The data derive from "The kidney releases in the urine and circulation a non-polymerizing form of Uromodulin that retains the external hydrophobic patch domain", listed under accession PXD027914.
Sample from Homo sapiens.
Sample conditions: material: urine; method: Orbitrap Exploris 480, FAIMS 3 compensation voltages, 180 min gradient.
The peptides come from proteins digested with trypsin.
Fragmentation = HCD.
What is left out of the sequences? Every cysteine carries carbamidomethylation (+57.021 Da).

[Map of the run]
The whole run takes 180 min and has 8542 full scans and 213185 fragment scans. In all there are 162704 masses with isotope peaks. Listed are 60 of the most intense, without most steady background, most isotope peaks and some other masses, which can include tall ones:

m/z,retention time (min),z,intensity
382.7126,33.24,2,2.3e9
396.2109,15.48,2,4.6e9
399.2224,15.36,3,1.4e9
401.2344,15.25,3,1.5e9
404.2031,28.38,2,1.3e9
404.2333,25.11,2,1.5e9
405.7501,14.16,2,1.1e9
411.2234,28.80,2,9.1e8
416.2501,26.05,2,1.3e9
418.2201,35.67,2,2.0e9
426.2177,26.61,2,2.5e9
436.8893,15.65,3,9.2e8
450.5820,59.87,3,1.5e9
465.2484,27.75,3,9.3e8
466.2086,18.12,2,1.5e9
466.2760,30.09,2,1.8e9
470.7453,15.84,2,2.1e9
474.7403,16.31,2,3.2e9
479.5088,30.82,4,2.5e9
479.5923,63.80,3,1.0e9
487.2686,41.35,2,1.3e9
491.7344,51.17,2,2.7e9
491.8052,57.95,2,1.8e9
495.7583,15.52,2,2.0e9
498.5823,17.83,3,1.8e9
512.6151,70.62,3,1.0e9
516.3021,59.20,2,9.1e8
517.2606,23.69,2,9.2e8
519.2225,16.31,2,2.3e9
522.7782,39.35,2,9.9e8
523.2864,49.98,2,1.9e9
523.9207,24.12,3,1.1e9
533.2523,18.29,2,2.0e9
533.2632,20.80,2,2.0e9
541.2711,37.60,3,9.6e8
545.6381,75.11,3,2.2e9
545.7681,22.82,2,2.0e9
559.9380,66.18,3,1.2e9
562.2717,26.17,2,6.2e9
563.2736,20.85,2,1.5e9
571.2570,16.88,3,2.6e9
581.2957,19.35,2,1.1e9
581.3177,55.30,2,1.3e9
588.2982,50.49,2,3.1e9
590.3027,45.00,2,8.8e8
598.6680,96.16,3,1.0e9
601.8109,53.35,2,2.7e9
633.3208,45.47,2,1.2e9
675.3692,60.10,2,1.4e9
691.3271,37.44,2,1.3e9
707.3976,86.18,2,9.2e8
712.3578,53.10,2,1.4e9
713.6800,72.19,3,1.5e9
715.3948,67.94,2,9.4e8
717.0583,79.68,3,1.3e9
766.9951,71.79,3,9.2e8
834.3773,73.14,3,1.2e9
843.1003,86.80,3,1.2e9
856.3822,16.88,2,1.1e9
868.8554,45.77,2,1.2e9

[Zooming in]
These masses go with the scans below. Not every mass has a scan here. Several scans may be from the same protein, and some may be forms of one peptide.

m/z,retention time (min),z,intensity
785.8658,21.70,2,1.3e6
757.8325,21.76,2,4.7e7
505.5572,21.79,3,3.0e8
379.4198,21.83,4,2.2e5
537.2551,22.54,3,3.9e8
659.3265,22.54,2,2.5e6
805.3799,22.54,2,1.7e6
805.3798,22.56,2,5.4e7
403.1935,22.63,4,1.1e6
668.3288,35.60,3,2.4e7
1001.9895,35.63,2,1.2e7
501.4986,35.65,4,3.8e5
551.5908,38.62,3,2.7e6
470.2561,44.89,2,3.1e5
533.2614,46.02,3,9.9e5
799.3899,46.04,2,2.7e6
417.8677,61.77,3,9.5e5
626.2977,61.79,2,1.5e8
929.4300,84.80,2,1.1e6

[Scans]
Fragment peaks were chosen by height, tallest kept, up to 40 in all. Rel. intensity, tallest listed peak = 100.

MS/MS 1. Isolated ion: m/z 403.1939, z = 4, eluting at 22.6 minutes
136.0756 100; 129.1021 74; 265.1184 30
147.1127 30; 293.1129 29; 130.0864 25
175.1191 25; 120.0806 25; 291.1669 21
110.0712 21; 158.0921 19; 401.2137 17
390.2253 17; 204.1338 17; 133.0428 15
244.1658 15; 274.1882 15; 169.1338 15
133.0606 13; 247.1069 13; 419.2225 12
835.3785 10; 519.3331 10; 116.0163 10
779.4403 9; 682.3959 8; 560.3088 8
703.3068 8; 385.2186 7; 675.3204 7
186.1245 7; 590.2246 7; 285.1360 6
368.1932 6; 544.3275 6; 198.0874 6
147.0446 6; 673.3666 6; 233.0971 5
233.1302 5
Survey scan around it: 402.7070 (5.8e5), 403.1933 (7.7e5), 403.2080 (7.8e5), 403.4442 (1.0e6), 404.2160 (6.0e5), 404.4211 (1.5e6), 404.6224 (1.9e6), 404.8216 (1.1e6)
Match: YEIKEGDCPVQSGK
Confidence: 0.90
Runners-up: -
Protein: Kininogen-1 (KNG1, P01042)
Assignments: 129.1021 = y1-H2O+, 130.0864 = y1-NH3+, 133.0428 = imm. C(cam), 136.0756 = imm. Y, 147.1127 = y1+, 186.1245 = y2-H2O+, 204.1338 = y2+, 265.1184 = a2+, 291.1669 = y3+, 293.1129 = b2+, 401.2137 = y4-H2O+, 419.2225 = y4+, 835.3785 = b7+

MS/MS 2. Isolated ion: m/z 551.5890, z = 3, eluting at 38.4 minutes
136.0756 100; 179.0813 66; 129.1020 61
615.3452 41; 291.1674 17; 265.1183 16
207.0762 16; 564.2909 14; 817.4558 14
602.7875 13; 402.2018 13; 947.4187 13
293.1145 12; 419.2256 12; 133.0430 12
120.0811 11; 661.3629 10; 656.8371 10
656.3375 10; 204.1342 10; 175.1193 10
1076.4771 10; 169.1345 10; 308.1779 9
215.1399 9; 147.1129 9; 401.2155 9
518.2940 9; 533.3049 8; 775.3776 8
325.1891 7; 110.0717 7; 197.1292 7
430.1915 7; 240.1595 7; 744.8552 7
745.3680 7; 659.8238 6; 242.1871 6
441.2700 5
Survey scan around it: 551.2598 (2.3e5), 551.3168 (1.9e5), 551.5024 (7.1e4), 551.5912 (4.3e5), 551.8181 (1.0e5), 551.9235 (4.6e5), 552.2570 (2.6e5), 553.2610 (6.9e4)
Compared with scan 1, the neutral mass is about 43.00 Da heavier. Recurring here: that scan's y1+, y2+, y3+ and y4+.
Match: [Carbamyl]-YEIKEGDCPVQSGK
Confidence: 0.75
Runners-up: -
Protein: Kininogen-1 (KNG1, P01042), if the peptide is right
Assignments: 129.1020 = y1-H2O+, 133.0430 = imm. C(cam), 136.0756 = imm. Y, 147.1129 = y1+, 169.1345 = PV-CO internal, 179.0813 = a1+, 197.1292 = PV internal, 204.1342 = y2+, 207.0762 = b1+, 242.1871 = IK internal, 291.1674 = y3+, 308.1779 = y6++, 325.1891 = PVQ internal, 401.2155 = y4-H2O+, 402.2018 = y4-NH3+, 419.2256 = y4+, 430.1915 = KEGD internal, 518.2940 = y5+, 602.7875 = y11++, 615.3452 = y6+, 775.3776 = y7+, 947.4187 = y9+, 1076.4771 = y10+

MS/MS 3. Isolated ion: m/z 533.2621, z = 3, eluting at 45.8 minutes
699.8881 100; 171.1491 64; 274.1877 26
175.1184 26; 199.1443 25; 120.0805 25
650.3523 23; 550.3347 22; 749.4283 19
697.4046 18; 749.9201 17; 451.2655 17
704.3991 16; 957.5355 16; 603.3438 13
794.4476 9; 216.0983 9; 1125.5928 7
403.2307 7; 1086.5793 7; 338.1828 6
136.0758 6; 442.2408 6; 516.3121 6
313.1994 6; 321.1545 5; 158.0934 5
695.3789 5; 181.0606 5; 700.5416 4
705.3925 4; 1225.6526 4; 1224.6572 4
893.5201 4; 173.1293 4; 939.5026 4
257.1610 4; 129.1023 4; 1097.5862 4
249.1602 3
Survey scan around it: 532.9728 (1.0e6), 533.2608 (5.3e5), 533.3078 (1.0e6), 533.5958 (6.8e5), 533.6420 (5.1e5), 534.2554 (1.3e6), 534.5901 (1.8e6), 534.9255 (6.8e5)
Match: SQNQSNNQFVLYR
Confidence: 0.99
Runners-up: -
Protein: Kininogen-1 (KNG1, P01042)
Assignments: 120.0805 = imm. F, 136.0758 = imm. Y, 158.0934 = y1-NH3+, 175.1184 = y1+, 216.0983 = b2+, 321.1545 = y2-NH3+, 338.1828 = y2+, 451.2655 = y3+, 550.3347 = y4+, 697.4046 = y5+, 939.5026 = y7+

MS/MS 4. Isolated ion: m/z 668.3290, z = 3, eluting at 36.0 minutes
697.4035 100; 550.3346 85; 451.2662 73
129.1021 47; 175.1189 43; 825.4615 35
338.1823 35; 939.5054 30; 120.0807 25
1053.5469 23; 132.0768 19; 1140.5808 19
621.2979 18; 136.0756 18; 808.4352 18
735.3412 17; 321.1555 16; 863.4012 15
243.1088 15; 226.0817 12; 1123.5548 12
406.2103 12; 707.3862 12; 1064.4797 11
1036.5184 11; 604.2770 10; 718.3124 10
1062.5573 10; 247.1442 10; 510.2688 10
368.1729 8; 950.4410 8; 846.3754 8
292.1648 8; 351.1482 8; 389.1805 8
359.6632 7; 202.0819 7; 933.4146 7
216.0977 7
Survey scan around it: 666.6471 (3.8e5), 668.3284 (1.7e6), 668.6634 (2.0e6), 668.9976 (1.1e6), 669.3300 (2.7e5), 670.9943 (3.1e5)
Against scan 3, this peptide measures about 405.20 Da heavier. The peaks in common include that scan's y1+, y2+, y3+, y4+, y5+ and y7+. Shifted by that mass: that scan's b2+ to 621.2979 (b5+ here).
Match: KYNSQNQSNNQFVLYR
Confidence: 0.99
Runners-up: -
Protein: Kininogen-1 (KNG1, P01042)
Assignments: 120.0807 = imm. F, 136.0756 = imm. Y, 175.1189 = y1+, 202.0819 = NS internal, 216.0977 = SQ internal, 243.1088 = QN internal, 247.1442 = FV internal, 292.1648 = b2+, 321.1555 = y2-NH3+, 338.1823 = y2+, 359.6632 = b6-NH3++, 368.1729 = b6++, 389.1805 = b3-NH3+, 406.2103 = b3+, 451.2662 = y3+, 550.3346 = y4+, 604.2770 = b5-NH3+, 621.2979 = b5+, 697.4035 = y5+, 718.3124 = b6-NH3+, 735.3412 = b6+, 808.4352 = y6-NH3+, 825.4615 = y6+, 846.3754 = b7-NH3+, 863.4012 = b7+, 933.4146 = b8-NH3+, 939.5054 = y7+, 950.4410 = b8+, 1036.5184 = y8-NH3+, 1053.5469 = y8+, 1064.4797 = b9+, 1123.5548 = y9-NH3+, 1140.5808 = y9+

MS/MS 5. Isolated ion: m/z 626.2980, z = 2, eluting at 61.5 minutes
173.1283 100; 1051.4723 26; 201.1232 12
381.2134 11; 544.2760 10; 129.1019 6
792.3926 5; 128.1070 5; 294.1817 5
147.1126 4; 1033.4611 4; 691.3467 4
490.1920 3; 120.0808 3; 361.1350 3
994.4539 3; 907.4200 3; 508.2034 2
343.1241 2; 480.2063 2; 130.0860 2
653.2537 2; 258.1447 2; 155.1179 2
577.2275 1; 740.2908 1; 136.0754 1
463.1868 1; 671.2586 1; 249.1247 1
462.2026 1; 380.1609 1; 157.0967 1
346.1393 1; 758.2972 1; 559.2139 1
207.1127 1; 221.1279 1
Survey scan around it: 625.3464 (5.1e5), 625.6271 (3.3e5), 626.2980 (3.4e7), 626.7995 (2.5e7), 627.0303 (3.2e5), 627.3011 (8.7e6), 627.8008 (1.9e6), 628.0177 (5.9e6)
Match: TVGSDTFYSFK
Confidence: 0.99
Runners-up: -
Protein: Kininogen-1 (KNG1, P01042)
Assignments: 120.0808 = imm. F, 129.1019 = y1-H2O+, 130.0860 = y1-NH3+, 136.0754 = imm. Y, 147.1126 = y1+, 157.0967 = VG internal, 173.1283 = a2+, 201.1232 = b2+, 221.1279 = TF-CO internal, 249.1247 = TF internal, 258.1447 = b3+, 294.1817 = y2+, 361.1350 = GSDT internal, 381.2134 = y3+, 544.2760 = y4+, 691.3467 = y5+, 792.3926 = y6+, 907.4200 = y7+, 994.4539 = y8+, 1033.4611 = y9-H2O+, 1051.4723 = y9+

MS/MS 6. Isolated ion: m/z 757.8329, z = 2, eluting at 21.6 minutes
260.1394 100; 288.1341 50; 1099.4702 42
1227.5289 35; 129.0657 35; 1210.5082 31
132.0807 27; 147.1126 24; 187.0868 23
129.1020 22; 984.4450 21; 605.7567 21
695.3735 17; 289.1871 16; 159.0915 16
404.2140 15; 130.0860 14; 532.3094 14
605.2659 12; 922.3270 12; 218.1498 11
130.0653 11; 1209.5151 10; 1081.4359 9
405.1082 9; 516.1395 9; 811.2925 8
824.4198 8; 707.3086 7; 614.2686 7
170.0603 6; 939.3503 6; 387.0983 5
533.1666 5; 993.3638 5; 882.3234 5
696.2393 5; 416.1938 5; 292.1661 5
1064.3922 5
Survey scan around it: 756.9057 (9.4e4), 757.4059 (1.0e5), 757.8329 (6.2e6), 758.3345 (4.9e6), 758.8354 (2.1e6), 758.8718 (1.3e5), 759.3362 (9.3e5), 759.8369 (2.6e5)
Match: TWQDCEYKDAAK
Confidence: 0.99
Runners-up: -
Protein: Kininogen-1 (KNG1, P01042)
Assignments: 129.1020 = y1-H2O+, 130.0860 = y1-NH3+, 147.1126 = y1+, 159.0915 = imm. W, 218.1498 = y2+, 260.1394 = a2+, 288.1341 = b2+, 289.1871 = y3+, 292.1661 = YK internal, 387.0983 = DCE-H2O internal, 404.2140 = y4+, 405.1082 = DCE internal, 416.1938 = b3+, 532.3094 = y5+, 533.1666 = QDCE internal, 605.2659 = y10-H2O++, 605.7567 = y10-NH3++, 614.2686 = y10++, 695.3735 = y6+, 707.3086 = y11++, 824.4198 = y7+, 984.4450 = y8+, 1099.4702 = y9+, 1209.5151 = y10-H2O+, 1210.5082 = y10-NH3+, 1227.5289 = y10+

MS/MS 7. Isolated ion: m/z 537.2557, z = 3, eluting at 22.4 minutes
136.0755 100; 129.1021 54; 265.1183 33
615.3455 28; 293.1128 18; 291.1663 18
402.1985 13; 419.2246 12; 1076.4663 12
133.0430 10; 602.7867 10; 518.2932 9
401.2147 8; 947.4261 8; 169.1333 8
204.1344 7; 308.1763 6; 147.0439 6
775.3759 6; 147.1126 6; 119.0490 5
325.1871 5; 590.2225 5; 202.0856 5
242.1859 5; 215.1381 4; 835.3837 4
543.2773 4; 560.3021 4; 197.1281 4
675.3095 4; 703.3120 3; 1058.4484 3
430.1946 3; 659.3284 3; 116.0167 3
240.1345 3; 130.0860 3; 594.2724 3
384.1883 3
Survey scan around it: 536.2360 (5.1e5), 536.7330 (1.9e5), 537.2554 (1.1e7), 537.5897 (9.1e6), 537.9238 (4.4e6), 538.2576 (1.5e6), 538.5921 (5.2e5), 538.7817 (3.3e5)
Same neutral mass as scan 1, at another charge and at about the same time. The peaks in common include scan 1's b2+, b7+, y1+, y2+, y3+ and y4+.
Match: YEIKEGDCPVQSGK
Confidence: 0.99
Runners-up: -
Protein: Kininogen-1 (KNG1, P01042)
Assignments: 129.1021 = y1-H2O+, 130.0860 = y1-NH3+, 133.0430 = imm. C(cam), 136.0755 = imm. Y, 147.1126 = y1+, 169.1333 = PV-CO internal, 197.1281 = PV internal, 204.1344 = y2+, 242.1859 = IK internal, 265.1183 = a2+, 291.1663 = y3+, 293.1128 = b2+, 308.1763 = y6++, 325.1871 = PVQ internal, 401.2147 = y4-H2O+, 402.1985 = y4-NH3+, 419.2246 = y4+, 430.1946 = KEGD internal, 518.2932 = y5+, 594.2724 = y11-NH3++, 602.7867 = y11++, 615.3455 = y6+, 659.3284 = y12++, 775.3759 = y7+, 835.3837 = b7+, 947.4261 = y9+, 1058.4484 = y10-H2O+, 1076.4663 = y10+

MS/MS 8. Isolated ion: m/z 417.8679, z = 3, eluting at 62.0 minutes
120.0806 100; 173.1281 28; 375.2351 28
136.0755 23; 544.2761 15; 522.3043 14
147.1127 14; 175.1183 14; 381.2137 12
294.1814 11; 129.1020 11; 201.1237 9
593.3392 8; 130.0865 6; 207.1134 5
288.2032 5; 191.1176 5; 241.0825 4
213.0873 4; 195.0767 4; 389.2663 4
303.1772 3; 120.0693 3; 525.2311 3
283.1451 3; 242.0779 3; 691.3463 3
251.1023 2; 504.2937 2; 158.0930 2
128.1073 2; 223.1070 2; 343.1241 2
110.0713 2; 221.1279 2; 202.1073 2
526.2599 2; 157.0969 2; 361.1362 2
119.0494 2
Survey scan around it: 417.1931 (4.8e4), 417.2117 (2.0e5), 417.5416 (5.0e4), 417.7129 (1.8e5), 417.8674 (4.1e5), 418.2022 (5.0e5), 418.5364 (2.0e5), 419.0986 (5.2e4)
Same neutral mass as scan 5, at another charge. The peaks in common include that scan's b2+, y1+, y2+, y3+, y4+ and y5+.
Match: TVGSDTFYSFK
Confidence: 0.99
Runners-up: -
Protein: Kininogen-1 (KNG1, P01042)
Assignments: 120.0806 = imm. F, 129.1020 = y1-H2O+, 130.0865 = y1-NH3+, 136.0755 = imm. Y, 147.1127 = y1+, 157.0969 = VG internal, 173.1281 = a2+, 201.1237 = b2+, 223.1070 = YS-CO internal, 251.1023 = YS internal, 294.1814 = y2+, 361.1362 = GSDT internal, 381.2137 = y3+, 544.2761 = y4+, 691.3463 = y5+

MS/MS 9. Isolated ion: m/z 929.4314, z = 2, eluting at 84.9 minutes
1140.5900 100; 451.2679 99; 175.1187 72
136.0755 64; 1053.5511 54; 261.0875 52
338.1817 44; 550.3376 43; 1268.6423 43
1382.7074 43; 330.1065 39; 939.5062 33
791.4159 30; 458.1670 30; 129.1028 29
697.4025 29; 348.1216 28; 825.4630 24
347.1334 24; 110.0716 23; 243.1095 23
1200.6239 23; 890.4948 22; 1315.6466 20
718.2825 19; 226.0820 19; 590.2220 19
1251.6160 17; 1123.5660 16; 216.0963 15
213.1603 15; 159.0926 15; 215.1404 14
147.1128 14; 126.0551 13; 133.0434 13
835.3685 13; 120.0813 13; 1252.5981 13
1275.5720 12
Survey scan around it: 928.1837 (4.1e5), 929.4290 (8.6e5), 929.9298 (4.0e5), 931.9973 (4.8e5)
Relative to scan 4, this peptide measures about 145.12 Da lighter. Shared peaks include that scan's y2+, y3+, y4+, y5+, y6+, y7+, y8+ and y9+. Shifted by that mass: scan 4's b3+ to 261.0875 (b2+ here), b6+ to 590.2220 (b5+ here), b7+ to 718.2825 (b6+ here).
Match: YN[Ammonia-loss]SQNQSNNQFVLYR
Confidence: 0.75
Runners-up: -
Protein: Kininogen-1 (KNG1, P01042), if the peptide is right
Assignments: 120.0813 = imm. F, 136.0755 = imm. Y, 175.1187 = y1+, 213.1603 = VL internal, 216.0963 = SQ internal, 243.1095 = QN internal, 261.0875 = b2+, 330.1065 = b3-H2O+, 338.1817 = y2+, 348.1216 = b3+, 451.2679 = y3+, 458.1670 = b4-H2O+, 550.3376 = y4+, 590.2220 = b5+, 697.4025 = y5+, 718.2825 = b6+, 825.4630 = y6+, 939.5062 = y7+, 1053.5511 = y8+, 1123.5660 = y9-NH3+, 1140.5900 = y9+, 1251.6160 = y10-NH3+, 1268.6423 = y10+

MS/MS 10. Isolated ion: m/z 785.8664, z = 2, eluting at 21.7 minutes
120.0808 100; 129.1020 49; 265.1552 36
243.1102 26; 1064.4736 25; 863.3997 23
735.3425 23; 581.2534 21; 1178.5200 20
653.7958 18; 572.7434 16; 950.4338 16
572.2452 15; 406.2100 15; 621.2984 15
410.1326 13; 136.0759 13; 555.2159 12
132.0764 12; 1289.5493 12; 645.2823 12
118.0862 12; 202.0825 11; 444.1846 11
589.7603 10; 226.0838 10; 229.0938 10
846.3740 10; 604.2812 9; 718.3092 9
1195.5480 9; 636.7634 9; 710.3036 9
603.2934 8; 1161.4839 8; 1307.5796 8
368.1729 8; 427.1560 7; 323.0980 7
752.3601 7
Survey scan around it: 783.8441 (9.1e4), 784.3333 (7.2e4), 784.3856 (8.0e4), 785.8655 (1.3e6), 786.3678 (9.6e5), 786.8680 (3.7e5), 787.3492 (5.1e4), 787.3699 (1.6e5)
Compared with scan 4, this peptide measures about 432.25 Da lighter. Shared peaks include scan 4's b3+, b5+, b6+, b6++, b7+, b8+ and b9+. Shifted by that mass: scan 4's y4+ to 118.0862 (y1+ here), y5+ to 265.1552 (y2+ here).
Match: KYNSQNQSNNQFV
Confidence: 0.99
Runners-up: -
Protein: Kininogen-1 (KNG1, P01042)
Assignments: 118.0862 = y1+, 120.0808 = imm. F, 136.0759 = imm. Y, 202.0825 = NS internal, 229.0938 = NN internal, 243.1102 = QN internal, 265.1552 = y2+, 368.1729 = b6++, 406.2100 = b3+, 444.1846 = NSQN internal, 581.2534 = b10-NH3++, 589.7603 = b10++, 603.2934 = b5-H2O+, 621.2984 = b5+, 645.2823 = b11-NH3++, 653.7958 = b11++, 718.3092 = b6-NH3+, 735.3425 = b6+, 846.3740 = b7-NH3+, 863.3997 = b7+, 950.4338 = b8+, 1064.4736 = b9+, 1161.4839 = b10-NH3+, 1178.5200 = b10+, 1289.5493 = b11-NH3+

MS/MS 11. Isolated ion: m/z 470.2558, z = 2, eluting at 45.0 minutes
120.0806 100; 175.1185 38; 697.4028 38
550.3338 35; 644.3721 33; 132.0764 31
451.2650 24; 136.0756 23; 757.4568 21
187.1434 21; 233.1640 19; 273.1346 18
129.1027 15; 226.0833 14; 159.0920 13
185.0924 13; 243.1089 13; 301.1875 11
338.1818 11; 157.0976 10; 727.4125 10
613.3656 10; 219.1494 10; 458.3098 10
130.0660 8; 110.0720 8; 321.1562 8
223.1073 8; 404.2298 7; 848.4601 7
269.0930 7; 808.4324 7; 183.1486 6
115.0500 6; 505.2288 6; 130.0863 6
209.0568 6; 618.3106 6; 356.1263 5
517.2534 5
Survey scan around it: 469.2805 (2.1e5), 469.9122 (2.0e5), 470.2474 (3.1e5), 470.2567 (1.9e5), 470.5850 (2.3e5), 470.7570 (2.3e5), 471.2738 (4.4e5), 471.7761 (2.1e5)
Compared with scan 3, the neutral mass is about 658.27 Da lighter. Shared peaks include that scan's y1+, y2+, y3+, y4+ and y5+.
Match: NQFVLYR
Confidence: 0.99
Runners-up: -
Protein: Kininogen-1 (KNG1, P01042)
Assignments: 120.0806 = imm. F, 136.0756 = imm. Y, 175.1185 = y1+, 226.0833 = b2-NH3+, 243.1089 = b2+, 321.1562 = y2-NH3+, 338.1818 = y2+, 451.2650 = y3+, 550.3338 = y4+, 697.4028 = y5+, 808.4324 = y6-NH3+

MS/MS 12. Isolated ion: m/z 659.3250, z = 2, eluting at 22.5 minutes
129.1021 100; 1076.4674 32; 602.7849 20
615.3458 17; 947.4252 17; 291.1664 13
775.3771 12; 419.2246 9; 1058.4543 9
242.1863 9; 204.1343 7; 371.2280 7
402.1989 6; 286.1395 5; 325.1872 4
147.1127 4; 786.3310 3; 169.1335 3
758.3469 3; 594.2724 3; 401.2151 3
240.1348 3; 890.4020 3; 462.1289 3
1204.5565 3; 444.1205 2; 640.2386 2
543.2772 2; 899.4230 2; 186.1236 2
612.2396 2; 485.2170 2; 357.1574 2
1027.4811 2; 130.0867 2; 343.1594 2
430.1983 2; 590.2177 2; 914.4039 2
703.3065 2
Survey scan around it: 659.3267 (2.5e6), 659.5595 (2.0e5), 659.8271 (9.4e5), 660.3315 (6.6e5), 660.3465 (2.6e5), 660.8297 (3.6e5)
Compared with scan 7, the neutral mass is about 292.11 Da lighter. The two peak together, so the shorter may have broken off the longer in the ion source. Recurring here: scan 7's y2+, y3+, y4+, y6+, y7+, y9+, y10+ and y11++. Shifted by that mass: that scan's b7+ to 543.2772 (b5+ here).
Match: IKEGDCPVQSGK
Confidence: 0.99
Runners-up: -
Protein: Kininogen-1 (KNG1, P01042)
Assignments: 129.1021 = y1-H2O+, 130.0867 = y1-NH3+, 147.1127 = y1+, 186.1236 = y2-H2O+, 204.1343 = y2+, 242.1863 = b2+, 291.1664 = y3+, 325.1872 = PVQ internal, 357.1574 = CPV internal, 371.2280 = b3+, 401.2151 = y4-H2O+, 402.1989 = y4-NH3+, 419.2246 = y4+, 462.1289 = EGDC internal, 485.2170 = CPVQ internal, 543.2772 = b5+, 594.2724 = y11-NH3++, 602.7849 = y11++, 615.3458 = y6+, 703.3065 = b6+, 758.3469 = y7-NH3+, 775.3771 = y7+, 890.4020 = y8+, 899.4230 = b8+, 947.4252 = y9+, 1027.4811 = b9+, 1058.4543 = y10-H2O+, 1076.4674 = y10+, 1204.5565 = y11+

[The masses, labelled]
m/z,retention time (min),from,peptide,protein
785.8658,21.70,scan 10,KYNSQNQSNNQFV,KNG1
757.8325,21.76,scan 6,TWQDCEYKDAAK,KNG1
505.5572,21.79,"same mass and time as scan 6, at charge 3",TWQDCEYKDAAK,KNG1
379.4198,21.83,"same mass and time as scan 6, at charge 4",TWQDCEYKDAAK,KNG1
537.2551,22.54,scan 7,YEIKEGDCPVQSGK,KNG1
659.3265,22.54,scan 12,IKEGDCPVQSGK,KNG1
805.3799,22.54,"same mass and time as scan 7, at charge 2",YEIKEGDCPVQSGK,KNG1
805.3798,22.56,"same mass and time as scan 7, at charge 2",YEIKEGDCPVQSGK,KNG1
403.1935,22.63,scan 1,YEIKEGDCPVQSGK,KNG1
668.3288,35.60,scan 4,KYNSQNQSNNQFVLYR,KNG1
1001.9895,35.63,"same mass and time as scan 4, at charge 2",KYNSQNQSNNQFVLYR,KNG1
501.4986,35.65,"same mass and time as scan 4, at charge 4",KYNSQNQSNNQFVLYR,KNG1
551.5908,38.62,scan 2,[Carbamyl]-YEIKEGDCPVQSGK (uncertain),"KNG1, if the peptide is right"
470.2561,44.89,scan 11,NQFVLYR,KNG1
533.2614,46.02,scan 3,SQNQSNNQFVLYR,KNG1
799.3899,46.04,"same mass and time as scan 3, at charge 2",SQNQSNNQFVLYR,KNG1
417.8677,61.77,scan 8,TVGSDTFYSFK,KNG1
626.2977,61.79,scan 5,TVGSDTFYSFK,KNG1
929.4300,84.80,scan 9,YN[Ammonia-loss]SQNQSNNQFVLYR (uncertain),"KNG1, if the peptide is right"

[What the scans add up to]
- Scans 1, 3, 4, 5, 6, 7, 8, 10, 11 and 12: 8 peptides of Kininogen-1 (KNG1, P01042). These scans cover residues 43-58 and 65-101 of its 644 residues. Scans 2 and 9 may belong here too.